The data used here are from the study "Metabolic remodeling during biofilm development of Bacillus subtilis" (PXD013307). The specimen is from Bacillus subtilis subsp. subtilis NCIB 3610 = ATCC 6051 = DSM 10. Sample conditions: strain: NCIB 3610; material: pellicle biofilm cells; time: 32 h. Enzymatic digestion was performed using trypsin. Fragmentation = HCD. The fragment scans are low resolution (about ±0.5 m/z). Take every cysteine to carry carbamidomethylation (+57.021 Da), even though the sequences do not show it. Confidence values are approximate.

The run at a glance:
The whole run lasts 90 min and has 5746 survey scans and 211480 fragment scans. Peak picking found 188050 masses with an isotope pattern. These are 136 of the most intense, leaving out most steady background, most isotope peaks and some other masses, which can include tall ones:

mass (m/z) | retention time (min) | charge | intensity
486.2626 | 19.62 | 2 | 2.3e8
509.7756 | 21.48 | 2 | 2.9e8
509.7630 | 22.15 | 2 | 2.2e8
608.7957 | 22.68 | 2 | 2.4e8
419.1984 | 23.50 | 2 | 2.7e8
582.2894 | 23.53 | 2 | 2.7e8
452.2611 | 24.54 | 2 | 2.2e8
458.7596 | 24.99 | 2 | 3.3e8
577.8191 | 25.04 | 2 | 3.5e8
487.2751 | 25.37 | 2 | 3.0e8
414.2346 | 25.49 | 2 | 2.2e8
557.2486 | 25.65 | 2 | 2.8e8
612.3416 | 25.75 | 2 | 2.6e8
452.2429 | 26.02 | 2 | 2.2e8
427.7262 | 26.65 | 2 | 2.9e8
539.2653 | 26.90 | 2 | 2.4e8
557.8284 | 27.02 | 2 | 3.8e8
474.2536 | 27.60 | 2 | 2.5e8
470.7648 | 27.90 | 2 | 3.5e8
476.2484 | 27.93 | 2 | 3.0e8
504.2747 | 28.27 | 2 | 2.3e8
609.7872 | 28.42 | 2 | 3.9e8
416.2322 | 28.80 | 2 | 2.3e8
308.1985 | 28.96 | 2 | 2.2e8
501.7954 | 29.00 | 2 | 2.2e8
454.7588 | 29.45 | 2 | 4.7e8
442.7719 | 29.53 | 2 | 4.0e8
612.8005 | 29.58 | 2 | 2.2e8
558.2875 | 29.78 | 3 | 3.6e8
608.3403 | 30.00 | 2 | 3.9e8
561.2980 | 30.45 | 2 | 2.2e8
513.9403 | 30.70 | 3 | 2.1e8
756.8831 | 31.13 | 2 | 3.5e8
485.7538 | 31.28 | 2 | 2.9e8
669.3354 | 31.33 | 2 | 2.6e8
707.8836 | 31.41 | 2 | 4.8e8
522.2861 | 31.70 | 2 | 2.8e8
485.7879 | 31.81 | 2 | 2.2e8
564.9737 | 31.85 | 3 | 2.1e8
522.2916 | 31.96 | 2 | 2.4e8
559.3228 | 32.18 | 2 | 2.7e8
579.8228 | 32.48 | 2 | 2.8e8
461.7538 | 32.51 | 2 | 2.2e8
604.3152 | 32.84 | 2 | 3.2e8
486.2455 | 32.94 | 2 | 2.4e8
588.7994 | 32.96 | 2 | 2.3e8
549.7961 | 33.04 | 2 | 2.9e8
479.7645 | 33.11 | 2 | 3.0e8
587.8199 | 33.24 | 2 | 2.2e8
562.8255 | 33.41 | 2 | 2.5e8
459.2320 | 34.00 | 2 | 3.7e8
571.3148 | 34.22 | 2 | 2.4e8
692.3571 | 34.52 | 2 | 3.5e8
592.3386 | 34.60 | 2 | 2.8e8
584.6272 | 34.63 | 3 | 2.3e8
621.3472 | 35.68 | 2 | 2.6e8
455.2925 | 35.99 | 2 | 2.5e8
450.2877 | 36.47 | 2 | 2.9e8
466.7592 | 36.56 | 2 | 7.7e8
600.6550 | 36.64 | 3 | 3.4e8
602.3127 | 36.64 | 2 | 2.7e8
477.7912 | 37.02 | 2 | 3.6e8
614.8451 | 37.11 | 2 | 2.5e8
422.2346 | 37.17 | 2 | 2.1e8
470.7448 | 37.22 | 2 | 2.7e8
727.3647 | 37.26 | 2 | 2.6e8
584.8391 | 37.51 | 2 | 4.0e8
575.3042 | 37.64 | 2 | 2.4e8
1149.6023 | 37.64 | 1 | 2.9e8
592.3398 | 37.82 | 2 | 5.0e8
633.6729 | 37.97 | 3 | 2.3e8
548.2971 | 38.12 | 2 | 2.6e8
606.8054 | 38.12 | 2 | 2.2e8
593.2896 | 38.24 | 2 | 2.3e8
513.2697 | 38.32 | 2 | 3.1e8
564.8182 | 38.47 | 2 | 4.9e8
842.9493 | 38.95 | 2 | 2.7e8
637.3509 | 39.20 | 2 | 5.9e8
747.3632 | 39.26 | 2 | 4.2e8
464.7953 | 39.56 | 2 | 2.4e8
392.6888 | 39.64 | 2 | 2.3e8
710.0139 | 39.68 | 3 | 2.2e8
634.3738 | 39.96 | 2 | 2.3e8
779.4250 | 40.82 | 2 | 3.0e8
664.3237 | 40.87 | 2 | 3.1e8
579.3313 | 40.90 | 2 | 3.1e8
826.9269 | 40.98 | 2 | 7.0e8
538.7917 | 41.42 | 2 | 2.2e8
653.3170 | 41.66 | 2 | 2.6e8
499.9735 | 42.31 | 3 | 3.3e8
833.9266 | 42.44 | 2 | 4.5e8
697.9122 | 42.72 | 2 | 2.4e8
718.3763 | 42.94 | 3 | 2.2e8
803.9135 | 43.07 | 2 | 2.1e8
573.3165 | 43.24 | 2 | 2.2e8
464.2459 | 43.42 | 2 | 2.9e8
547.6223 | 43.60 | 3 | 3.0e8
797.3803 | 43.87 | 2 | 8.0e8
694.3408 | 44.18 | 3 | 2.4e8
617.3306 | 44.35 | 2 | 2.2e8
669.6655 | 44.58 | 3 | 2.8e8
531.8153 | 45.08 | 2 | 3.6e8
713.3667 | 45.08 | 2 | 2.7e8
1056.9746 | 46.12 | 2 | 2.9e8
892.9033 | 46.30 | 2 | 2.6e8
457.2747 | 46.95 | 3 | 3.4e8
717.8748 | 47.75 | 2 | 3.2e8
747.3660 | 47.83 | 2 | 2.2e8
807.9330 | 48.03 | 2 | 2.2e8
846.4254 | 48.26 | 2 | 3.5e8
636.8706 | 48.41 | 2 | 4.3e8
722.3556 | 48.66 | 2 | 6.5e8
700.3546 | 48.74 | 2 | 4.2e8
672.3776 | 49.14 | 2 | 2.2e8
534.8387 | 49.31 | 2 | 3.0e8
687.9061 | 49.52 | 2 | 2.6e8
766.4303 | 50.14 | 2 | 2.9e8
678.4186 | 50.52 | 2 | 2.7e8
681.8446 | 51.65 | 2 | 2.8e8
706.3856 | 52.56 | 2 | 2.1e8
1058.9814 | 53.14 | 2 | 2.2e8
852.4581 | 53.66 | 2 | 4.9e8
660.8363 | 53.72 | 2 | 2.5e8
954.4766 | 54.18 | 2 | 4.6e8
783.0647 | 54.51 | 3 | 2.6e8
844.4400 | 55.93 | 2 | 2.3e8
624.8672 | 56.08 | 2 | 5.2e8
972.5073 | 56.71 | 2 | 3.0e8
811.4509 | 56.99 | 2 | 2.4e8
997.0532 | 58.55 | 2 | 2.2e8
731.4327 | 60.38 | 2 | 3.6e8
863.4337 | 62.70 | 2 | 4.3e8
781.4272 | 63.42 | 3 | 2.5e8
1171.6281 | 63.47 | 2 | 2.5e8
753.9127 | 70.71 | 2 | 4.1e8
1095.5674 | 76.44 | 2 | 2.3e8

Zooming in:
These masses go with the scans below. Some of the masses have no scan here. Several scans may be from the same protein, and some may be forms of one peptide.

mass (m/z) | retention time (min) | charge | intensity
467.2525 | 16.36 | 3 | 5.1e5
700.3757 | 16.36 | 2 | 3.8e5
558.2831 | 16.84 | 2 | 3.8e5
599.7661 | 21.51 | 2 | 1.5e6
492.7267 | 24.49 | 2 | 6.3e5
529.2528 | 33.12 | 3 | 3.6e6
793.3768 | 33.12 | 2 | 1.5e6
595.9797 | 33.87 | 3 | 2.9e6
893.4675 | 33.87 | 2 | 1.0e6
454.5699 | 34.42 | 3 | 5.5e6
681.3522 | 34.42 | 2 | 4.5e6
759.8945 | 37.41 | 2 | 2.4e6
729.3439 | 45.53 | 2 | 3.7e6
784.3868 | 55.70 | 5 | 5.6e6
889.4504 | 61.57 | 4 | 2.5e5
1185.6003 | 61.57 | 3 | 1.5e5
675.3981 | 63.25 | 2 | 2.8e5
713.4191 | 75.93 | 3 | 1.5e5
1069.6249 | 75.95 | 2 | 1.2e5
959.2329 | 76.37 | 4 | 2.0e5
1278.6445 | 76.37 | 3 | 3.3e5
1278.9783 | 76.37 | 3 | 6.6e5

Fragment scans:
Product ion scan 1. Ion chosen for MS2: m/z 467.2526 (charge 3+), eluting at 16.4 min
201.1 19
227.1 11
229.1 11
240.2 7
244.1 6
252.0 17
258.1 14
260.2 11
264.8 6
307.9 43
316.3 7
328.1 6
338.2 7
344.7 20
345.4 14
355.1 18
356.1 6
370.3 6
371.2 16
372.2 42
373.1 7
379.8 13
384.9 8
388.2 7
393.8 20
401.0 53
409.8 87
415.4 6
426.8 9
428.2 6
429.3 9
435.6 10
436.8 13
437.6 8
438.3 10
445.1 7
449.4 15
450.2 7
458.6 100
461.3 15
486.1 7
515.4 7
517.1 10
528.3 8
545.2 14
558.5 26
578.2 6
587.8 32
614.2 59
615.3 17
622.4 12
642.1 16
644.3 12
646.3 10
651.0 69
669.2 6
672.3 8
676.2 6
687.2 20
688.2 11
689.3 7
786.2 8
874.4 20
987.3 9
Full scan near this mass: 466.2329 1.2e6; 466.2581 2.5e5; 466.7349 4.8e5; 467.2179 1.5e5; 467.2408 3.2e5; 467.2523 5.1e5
Top candidate: VGKKDEEPEQIK
Probability correct: 0.99
Identified fragments:
- 651.0: y11++
- 614.2: y5+
- 307.9: y5++
- 372.2: y6++
- 558.5: y9++
- 393.8: b7++
- 615.3: y5+ iso1
- 371.2: y3-NH3+
- 461.3: parent-H2O+++
- 436.8: y7++
- 622.4: y10++
- 260.2: y2+
- 517.1: y4+
- 987.3: y8+
- 528.3: b5+
- 384.9: b7-H2O++
- 388.2: y3+
- 264.8: b5++
- 415.4: y10+++
- 370.3: y3-H2O+

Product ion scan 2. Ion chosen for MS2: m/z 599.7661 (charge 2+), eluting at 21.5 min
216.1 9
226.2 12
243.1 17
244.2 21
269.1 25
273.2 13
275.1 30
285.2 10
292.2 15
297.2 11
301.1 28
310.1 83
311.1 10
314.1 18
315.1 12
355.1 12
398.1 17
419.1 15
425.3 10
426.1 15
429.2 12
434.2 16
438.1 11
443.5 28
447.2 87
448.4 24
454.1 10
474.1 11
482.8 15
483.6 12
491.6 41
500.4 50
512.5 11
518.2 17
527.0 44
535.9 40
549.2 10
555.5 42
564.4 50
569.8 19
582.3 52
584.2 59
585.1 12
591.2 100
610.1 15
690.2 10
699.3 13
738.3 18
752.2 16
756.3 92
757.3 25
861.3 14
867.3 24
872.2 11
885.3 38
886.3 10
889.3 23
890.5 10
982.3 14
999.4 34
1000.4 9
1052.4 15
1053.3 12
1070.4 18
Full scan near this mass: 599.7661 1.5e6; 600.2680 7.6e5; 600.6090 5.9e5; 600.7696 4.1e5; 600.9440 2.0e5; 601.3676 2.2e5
Top candidate: no confident match

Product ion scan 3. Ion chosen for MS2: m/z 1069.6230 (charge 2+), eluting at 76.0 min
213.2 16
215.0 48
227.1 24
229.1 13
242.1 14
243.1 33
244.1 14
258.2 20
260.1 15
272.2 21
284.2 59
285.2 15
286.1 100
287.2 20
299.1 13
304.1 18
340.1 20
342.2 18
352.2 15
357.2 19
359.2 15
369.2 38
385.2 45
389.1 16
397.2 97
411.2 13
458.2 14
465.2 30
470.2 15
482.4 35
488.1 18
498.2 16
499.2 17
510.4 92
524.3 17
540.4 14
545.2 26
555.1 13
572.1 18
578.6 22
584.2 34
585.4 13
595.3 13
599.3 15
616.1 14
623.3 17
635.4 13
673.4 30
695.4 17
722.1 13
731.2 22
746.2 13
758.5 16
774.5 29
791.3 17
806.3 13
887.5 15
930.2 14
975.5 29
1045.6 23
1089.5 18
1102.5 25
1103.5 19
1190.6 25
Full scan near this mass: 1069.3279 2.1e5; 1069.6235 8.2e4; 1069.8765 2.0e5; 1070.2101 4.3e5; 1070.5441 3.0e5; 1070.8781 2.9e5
Top candidate: LIGLLLPDITNPFFPQLAR
Probability correct: 0.99
Identified fragments:
- 397.2: b4+
- 510.4: b5+
- 284.2: b3+
- 369.2: a4+
- 584.2: y5+
- 975.5: y8+
- 545.2: y9++
- 1190.6: y10+
- 227.1: b2+
- 731.2: y6+
- 342.2: y3-NH3+
- 1089.5: y9+
- 623.3: b6+
- 758.5: y13++
- 359.2: y3+
- 585.4: y5+ iso1
- 229.1: y2-NH3+
- 595.3: a6+

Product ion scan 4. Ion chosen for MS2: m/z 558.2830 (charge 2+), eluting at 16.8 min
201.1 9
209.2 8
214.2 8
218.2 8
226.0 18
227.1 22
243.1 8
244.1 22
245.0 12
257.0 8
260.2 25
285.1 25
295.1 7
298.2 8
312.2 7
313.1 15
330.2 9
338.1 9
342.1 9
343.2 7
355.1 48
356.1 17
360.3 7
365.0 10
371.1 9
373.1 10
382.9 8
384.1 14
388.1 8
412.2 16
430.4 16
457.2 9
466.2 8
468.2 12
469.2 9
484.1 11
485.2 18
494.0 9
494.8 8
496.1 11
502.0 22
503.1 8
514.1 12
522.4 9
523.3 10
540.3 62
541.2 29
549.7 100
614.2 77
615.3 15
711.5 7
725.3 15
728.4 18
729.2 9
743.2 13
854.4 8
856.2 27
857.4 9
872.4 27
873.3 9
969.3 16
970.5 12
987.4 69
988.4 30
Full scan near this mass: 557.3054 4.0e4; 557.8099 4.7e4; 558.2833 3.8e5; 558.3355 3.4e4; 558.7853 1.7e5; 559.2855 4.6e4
Against scan 1, the neutral mass is about 284.18 Da lighter. Recurring here: that scan's y2+, y3+, y5+ and y8+. Shifted by that mass: scan 1's b5+ to 244.1 (b2+ here).
Top candidate: KDEEPEQIK
Probability correct: 0.99
Identified fragments:
- 614.2: y5+
- 987.4: y8+
- 355.1: b3-H2O+
- 988.4: y8+ iso1
- 856.2: b7+
- 872.4: y7+
- 260.2: y2+
- 227.1: b2-NH3+
- 244.1: b2+
- 226.0: b2-H2O+
- 728.4: b6+
- 969.3: b8+
- 725.3: y6-H2O+
- 615.3: y5+ iso1
- 743.2: y6+
- 970.5: b8+ iso1
- 484.1: b4-H2O+
- 373.1: b3+
- 873.3: y7+ iso1
- 857.4: b7+ iso1
- 729.2: b6+ iso1
- 243.1: y2-NH3+
- 388.1: y3+

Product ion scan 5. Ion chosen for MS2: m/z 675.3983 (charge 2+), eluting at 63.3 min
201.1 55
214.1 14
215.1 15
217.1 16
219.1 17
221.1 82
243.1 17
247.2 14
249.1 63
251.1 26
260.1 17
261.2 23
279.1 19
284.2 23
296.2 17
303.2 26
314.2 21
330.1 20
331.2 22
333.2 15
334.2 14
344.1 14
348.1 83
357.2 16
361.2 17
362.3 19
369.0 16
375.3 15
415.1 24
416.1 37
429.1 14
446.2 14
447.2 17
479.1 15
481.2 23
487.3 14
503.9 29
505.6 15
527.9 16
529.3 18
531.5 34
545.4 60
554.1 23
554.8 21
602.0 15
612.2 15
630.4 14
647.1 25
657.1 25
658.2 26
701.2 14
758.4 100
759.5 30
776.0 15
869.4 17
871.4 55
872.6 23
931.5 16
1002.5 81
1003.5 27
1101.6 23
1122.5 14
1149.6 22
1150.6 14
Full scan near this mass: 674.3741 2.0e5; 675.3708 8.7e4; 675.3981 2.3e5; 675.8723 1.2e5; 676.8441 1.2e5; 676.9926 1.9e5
Top candidate: SLFMIGGLGLTLK
Probability correct: 0.99
Identified fragments:
- 758.4: y8+
- 348.1: b3+
- 1002.5: y10+
- 201.1: b2+
- 871.4: y9+
- 759.5: y8+ iso1
- 1003.5: y10+ iso1
- 1149.6: y11+
- 330.1: b3-H2O+
- 243.1: y2-NH3+
- 260.1: y2+
- 361.2: y3+
- 479.1: b4+
- 344.1: y3-NH3+
- 1150.6: y11+ iso1

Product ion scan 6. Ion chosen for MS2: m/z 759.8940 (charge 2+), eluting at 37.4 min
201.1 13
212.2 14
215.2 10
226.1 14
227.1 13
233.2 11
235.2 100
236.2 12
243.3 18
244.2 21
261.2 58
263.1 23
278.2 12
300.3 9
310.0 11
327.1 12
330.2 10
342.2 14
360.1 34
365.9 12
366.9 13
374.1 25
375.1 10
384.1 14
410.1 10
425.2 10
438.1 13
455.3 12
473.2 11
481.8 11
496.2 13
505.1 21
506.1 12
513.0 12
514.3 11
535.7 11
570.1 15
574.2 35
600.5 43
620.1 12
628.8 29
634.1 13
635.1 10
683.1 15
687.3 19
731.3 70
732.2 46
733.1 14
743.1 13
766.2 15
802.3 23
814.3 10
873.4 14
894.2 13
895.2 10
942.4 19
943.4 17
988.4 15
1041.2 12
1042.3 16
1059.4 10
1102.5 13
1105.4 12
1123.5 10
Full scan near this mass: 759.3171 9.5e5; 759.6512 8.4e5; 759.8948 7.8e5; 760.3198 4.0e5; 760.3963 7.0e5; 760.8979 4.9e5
Top candidate: YVGPNDADITLVNK
Probability correct: 0.99
Identified fragments:
- 235.2: a2+
- 261.2: y2+
- 600.5: y11++
- 574.2: y5+
- 360.1: y3+
- 628.8: y12++
- 802.3: y7+
- 263.1: b2+
- 687.3: y6+
- 988.4: y9+
- 873.4: y8+
- 342.2: y3-H2O+
- 1102.5: y10+
- 455.3: y4-H2O+
- 473.2: y4+

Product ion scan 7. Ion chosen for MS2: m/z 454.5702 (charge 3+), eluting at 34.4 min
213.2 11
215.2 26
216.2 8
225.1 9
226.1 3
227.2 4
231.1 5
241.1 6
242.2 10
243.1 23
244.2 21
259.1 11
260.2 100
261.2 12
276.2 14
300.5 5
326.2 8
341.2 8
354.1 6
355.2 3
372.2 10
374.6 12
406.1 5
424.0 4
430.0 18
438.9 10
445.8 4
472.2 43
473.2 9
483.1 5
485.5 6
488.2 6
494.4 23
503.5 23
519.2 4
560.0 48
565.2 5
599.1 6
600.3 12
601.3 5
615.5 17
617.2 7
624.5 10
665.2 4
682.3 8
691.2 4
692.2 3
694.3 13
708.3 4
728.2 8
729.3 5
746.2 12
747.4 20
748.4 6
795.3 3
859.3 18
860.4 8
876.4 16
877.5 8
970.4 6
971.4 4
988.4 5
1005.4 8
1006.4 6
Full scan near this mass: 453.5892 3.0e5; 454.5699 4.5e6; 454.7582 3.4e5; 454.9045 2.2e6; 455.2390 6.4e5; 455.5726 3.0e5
Top candidate: GGELEEFKPDIK
Probability correct: 0.99
Identified fragments:
- 260.2: y2+
- 560.0: y9++
- 472.2: y4+
- 243.1: y2-NH3+
- 494.4: b9++ or y8-H2O++
- 503.5: y8++
- 747.4: y6+
- 876.4: y7+
- 600.3: y5+
- 374.6: y6++
- 438.9: y7++
- 624.5: y10++
- 242.2: y2-H2O+
- 473.2: y4+ iso1
- 1005.4: y8+
- 877.5: y7+ iso1
- 970.4: b9-NH3+
- 1006.4: y8+ iso1
- 748.4: y6+ iso1
- 988.4: y8-NH3+
- 601.3: y5+ iso1
- 445.8: b8++
- 971.4: b9-NH3+ iso1

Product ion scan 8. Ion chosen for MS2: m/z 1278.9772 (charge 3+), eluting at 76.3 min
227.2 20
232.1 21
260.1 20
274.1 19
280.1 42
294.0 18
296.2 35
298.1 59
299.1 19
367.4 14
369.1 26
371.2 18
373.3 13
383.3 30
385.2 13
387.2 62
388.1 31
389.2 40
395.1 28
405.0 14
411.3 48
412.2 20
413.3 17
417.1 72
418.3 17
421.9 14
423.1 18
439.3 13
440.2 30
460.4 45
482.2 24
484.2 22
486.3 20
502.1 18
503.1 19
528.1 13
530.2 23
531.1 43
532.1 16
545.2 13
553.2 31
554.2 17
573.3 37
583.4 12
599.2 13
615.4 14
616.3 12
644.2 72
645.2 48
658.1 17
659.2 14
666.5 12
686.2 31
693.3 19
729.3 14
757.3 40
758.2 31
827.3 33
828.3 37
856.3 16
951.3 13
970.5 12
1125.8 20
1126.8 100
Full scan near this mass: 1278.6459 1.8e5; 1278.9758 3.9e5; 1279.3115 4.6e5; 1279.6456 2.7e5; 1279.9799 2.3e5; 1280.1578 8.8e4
Top candidate: IICVEAAPTVLPGFDPELVDYAVHYLEENGVEFK picked at isotope +1
Probability correct: 0.90
Identified fragments:
- 387.2: b3+
- 757.3: b7+
- 686.2: b6+
- 369.1: b3-H2O+
- 486.3: b4+
- 227.2: b2+
- 693.3: y6+
- 423.1: y3+
- 294.0: y2+
- 615.4: b5+
- 729.3: a7+
- 951.3: y8+

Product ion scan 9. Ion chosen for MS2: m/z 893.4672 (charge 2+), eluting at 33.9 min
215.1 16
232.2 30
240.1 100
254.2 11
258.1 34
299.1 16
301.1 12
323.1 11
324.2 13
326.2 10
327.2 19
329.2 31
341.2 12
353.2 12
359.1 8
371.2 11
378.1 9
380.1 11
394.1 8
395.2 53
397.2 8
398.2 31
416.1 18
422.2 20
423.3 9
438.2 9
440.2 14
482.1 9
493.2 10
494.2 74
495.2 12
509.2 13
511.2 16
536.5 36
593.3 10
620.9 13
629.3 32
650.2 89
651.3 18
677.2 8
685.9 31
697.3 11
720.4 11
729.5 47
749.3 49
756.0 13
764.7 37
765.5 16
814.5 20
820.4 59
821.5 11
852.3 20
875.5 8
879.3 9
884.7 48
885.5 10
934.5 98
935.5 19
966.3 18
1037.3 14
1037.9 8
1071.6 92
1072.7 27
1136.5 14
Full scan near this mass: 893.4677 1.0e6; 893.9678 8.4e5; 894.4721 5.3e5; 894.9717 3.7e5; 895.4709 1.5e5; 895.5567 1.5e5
Top candidate: GTVASLGEHNAVGVVYGR
Probability correct: 0.99
Identified fragments:
- 240.1: b3-H2O+
- 934.5: y9+
- 1071.6: y10+
- 650.2: y6+
- 494.2: y4+
- 820.4: y8+
- 395.2: y3+
- 749.3: y7+
- 884.7: parent-H2O++
- 729.5: y14++
- 764.7: y15++
- 536.5: y10++
- 258.1: b3+
- 629.3: y12++
- 329.2: b4+
- 398.2: b5-H2O+
- 685.9: y13++
- 232.2: y2+
- 1072.7: y10+ iso1
- 852.3: b9+
- 814.5: y16++
- 935.5: y9+ iso1
- 416.1: b5+
- 966.3: b10+
- 651.3: y6+ iso1
- 511.2: b6-H2O+
- 215.1: y2-NH3+
- 1136.5: b12+
- 495.2: y4+ iso1
- 301.1: a4+
- 697.3: b8-H2O+
- 821.5: y8+ iso1
- 593.3: y5+
- 378.1: y3-NH3+

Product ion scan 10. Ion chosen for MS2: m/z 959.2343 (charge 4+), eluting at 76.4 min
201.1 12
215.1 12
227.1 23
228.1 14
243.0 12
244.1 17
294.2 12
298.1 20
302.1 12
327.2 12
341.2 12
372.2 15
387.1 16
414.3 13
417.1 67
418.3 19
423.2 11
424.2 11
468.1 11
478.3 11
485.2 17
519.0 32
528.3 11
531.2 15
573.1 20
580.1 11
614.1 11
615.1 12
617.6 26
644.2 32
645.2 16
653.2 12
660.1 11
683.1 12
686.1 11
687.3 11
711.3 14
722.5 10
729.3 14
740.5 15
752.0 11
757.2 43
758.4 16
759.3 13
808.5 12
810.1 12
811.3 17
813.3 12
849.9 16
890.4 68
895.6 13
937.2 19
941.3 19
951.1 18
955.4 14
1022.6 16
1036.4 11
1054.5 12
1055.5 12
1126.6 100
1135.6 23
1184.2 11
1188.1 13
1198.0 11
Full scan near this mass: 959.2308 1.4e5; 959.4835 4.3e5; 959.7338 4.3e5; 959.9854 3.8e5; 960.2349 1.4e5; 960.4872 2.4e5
Top candidate: IICVEAAPTVLPGFDPELVDYAVHYLEENGVEFK
Probability correct: 0.90
Identified fragments:
- 757.2: b7+
- 227.1: b2+
- 387.1: b3+
- 758.4: b7+ iso1
- 955.4: b9+
- 294.2: y2+
- 615.1: b5+
- 1054.5: b10+
- 686.1: b6+
- 468.1: b4-H2O+
- 1036.4: b10-H2O+
- 423.2: y3+

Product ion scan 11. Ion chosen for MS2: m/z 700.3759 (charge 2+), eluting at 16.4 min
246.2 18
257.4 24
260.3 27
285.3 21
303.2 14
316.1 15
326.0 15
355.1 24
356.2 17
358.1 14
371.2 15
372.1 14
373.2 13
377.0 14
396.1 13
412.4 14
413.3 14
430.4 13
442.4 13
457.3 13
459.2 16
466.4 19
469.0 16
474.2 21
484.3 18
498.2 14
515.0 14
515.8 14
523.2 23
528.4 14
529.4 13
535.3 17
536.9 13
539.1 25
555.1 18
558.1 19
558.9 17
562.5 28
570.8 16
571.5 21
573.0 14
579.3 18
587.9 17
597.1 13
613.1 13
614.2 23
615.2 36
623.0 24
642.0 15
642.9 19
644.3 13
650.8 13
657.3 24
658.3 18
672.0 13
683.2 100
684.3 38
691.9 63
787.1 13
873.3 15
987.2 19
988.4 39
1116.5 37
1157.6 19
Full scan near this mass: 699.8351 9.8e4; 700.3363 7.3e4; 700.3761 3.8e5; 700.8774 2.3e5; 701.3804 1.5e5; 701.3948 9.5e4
Same neutral mass as scan 1, at another charge and at about the same time. The peaks in common include scan 1's b5+, y2+, y5+, y8+ and y11++.
Top candidate: VGKKDEEPEQIK
Probability correct: 0.99
Identified fragments:
- 260.3: y2+
- 657.3: b6+
- 614.2: y5+
- 987.2: y8+
- 371.2: y3-NH3+
- 528.4: b5+
- 396.1: b4-NH3+
- 650.8: y11++

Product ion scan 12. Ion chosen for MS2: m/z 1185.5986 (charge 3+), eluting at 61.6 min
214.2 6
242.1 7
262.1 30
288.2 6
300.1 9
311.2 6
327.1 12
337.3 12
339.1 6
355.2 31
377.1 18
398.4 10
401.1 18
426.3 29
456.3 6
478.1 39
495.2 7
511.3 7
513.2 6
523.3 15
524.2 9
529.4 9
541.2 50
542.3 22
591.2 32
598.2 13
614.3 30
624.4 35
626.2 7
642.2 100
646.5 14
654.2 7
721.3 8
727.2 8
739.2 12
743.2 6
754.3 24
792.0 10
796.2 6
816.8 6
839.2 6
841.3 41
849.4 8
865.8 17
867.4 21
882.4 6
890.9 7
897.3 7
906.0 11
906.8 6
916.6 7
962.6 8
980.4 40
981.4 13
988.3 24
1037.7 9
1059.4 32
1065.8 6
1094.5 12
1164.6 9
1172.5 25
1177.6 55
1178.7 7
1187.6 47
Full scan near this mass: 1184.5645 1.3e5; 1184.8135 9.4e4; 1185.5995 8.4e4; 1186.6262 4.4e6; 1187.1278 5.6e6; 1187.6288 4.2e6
Top candidate: DLCLQHDVLTEEELDIILNPYEMTKPGIAGK
Probability correct: 0.90
Identified fragments:
- 1177.6: b10-H2O+ or y11-NH3+
- 646.5: y12++
- 598.2: y11++ or b10++
- 1094.5: b9+
- 906.0: b15++
- 792.0: b13++
- 1037.7: b26+++
- 727.2: b12++
- 962.6: b16++
- 816.8: y15++
- 882.4: b7+

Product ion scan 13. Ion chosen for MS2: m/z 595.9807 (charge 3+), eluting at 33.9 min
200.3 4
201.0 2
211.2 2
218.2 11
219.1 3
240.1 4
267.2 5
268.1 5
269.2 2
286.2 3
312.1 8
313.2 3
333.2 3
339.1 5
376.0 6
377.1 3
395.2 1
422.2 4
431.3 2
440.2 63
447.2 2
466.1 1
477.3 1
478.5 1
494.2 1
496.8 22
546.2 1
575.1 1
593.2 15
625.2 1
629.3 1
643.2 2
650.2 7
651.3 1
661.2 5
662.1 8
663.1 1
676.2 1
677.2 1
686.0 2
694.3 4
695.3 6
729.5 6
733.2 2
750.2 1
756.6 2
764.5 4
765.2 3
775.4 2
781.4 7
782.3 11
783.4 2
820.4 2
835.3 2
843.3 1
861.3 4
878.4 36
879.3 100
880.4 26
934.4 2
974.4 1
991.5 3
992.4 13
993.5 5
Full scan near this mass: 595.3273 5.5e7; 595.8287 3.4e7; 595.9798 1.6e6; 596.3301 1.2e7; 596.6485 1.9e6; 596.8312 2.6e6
Same neutral mass as scan 9, at another charge and at about the same time. The peaks in common include that scan's y5+, y6+ and y14++.
Top candidate: GTVASLGEHNAVGVVYGR
Probability correct: 0.90
Identified fragments:
- 593.2: y5+
- 312.1: b4-NH3+
- 650.2: y6+
- 729.5: y14++
- 240.1: b3-H2O+
- 651.3: y6+ iso1

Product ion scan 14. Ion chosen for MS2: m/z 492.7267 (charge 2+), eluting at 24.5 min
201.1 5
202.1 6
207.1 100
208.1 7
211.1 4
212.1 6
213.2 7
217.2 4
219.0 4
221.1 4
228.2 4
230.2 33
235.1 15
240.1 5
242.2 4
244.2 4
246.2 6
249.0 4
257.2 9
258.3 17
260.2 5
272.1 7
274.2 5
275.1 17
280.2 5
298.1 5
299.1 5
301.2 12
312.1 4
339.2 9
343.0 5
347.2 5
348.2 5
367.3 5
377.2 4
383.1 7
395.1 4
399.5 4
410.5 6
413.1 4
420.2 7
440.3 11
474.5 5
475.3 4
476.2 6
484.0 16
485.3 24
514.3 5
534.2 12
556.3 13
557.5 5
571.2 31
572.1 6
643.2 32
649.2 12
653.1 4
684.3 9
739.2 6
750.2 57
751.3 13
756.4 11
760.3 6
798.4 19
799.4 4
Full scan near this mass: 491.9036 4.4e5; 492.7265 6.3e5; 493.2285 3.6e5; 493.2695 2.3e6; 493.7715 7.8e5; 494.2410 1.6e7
Top candidate: SFTDNCLK
Probability correct: 0.98
Identified fragments:
- 207.1: a2+
- 750.2: y6+
- 484.0: parent-H2O++
- 235.1: b2+
- 751.3: y6+ iso1
- 534.2: y4+
- 649.2: y5+
- 440.3: y7-H2O++
- 420.2: y3+
- 260.2: y2+

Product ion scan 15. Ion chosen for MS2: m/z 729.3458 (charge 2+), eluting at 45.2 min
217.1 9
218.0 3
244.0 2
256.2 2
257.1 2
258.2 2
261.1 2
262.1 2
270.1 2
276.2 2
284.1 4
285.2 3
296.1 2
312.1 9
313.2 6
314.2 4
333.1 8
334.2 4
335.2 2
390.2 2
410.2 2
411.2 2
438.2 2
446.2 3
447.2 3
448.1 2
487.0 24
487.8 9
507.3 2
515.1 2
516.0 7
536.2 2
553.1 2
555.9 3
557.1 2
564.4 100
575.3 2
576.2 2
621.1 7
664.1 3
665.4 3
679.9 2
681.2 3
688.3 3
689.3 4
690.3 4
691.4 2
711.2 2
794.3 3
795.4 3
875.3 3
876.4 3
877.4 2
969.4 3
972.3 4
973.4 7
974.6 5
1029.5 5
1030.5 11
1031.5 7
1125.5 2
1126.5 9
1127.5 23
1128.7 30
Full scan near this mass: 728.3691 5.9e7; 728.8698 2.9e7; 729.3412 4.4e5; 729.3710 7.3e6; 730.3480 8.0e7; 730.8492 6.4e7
Top candidate: no peptide assigned

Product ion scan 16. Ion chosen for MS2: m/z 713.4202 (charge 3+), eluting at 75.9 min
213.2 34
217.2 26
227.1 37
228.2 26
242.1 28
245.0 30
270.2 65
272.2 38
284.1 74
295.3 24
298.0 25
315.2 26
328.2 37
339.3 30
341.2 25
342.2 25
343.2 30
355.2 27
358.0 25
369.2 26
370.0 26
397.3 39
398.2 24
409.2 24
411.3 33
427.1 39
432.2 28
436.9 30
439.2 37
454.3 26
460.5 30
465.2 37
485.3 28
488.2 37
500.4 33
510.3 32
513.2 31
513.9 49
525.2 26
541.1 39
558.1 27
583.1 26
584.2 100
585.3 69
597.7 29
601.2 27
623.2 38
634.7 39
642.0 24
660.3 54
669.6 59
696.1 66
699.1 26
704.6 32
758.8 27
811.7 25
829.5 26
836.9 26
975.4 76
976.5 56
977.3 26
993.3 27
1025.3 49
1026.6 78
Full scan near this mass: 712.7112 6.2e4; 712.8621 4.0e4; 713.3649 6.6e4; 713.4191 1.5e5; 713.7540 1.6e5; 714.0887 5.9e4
Same neutral mass as scan 3, at another charge and at about the same time. Shared peaks include that scan's b2+, b3+, b4+, b5+, y5+, y8+ and y13++.
Top candidate: LIGLLLPDITNPFFPQLAR
Probability correct: 0.90
Identified fragments:
- 584.2: y5+
- 975.4: y8+
- 284.1: b3+
- 976.5: y8+ iso1
- 397.3: b4+
- 488.2: y8++
- 227.1: b2+
- 704.6: b13++
- 510.3: b5+
- 758.8: y13++
- 369.2: a4+
- 525.2: b10++
- 341.2: y3-H2O+

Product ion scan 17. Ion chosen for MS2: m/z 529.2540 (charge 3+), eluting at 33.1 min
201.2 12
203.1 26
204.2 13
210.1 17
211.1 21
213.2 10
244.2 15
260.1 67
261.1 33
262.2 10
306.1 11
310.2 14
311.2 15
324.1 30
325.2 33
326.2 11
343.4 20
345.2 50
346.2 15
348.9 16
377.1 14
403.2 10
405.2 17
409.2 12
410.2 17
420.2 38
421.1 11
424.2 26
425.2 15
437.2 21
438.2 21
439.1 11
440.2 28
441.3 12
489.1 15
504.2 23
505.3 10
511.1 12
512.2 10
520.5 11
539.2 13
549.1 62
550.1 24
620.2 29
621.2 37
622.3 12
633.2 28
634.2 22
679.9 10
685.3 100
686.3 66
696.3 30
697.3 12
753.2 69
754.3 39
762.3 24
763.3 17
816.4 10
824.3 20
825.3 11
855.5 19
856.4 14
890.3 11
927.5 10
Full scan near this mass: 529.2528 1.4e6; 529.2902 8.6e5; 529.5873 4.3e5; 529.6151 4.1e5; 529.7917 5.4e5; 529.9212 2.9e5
Top candidate: GHPIVEEAGFENMR
Probability correct: 0.99
Identified fragments:
- 753.2: y6+
- 549.1: y4+
- 754.3: y6+ iso1
- 420.2: y3+
- 696.3: y5+
- 633.2: b6+
- 203.1: b4++
- 550.1: y4+ iso1
- 762.3: b7+
- 504.2: b5+
- 824.3: y7+
- 405.2: b4+
- 377.1: a4+ or y6++
- 697.3: y5+ iso1
- 825.3: y7+ iso1
- 421.1: y3+ iso1
- 306.1: y2+
- 890.3: b9+
- 505.3: b5+ iso1

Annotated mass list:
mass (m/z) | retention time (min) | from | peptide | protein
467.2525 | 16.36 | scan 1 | VGKKDEEPEQIK | yumB
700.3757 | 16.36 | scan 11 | VGKKDEEPEQIK | yumB
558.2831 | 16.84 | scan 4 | KDEEPEQIK | yumB
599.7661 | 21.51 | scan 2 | unlabelled | -
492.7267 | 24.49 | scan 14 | SFTDNCLK | ansB
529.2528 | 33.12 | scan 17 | GHPIVEEAGFENMR | yumB
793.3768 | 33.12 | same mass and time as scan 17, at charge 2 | GHPIVEEAGFENMR | yumB
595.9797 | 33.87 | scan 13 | GTVASLGEHNAVGVVYGR | yumB
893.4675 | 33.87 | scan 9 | GTVASLGEHNAVGVVYGR | yumB
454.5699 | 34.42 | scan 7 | GGELEEFKPDIK | yumB
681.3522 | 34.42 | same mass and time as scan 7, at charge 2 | GGELEEFKPDIK | yumB
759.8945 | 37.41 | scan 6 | YVGPNDADITLVNK | yumB
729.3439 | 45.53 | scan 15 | unlabelled | -
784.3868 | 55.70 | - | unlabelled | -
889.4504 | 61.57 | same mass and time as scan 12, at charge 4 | DLCLQHDVLTEEELDIILNPYEMTKPGIAGK | ansB
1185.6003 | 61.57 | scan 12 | DLCLQHDVLTEEELDIILNPYEMTKPGIAGK | ansB
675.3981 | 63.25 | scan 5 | SLFMIGGLGLTLK | yumB
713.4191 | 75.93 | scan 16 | LIGLLLPDITNPFFPQLAR | rbsR
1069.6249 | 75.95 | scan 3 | LIGLLLPDITNPFFPQLAR | rbsR
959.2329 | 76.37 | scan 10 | IICVEAAPTVLPGFDPELVDYAVHYLEENGVEFK | yumB
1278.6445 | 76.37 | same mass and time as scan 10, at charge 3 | IICVEAAPTVLPGFDPELVDYAVHYLEENGVEFK | yumB
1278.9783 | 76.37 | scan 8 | IICVEAAPTVLPGFDPELVDYAVHYLEENGVEFK picked at isotope +1 | yumB

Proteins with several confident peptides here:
- Scans 1, 4, 5, 6, 7, 8, 9, 10, 11, 13 and 17: 8 peptides of NADH dehydrogenase-like protein YumB (yumB, O05267). These scans cover residues 27-40, 197-230, 245-256, 268-281, 340-369 and 387-399 of its 406 residues.
- Scans 12 and 14: 2 peptides of Aspartate ammonia-lyase (ansB, P26899). These scans cover residues 385-392 and 440-470 of its 475 residues.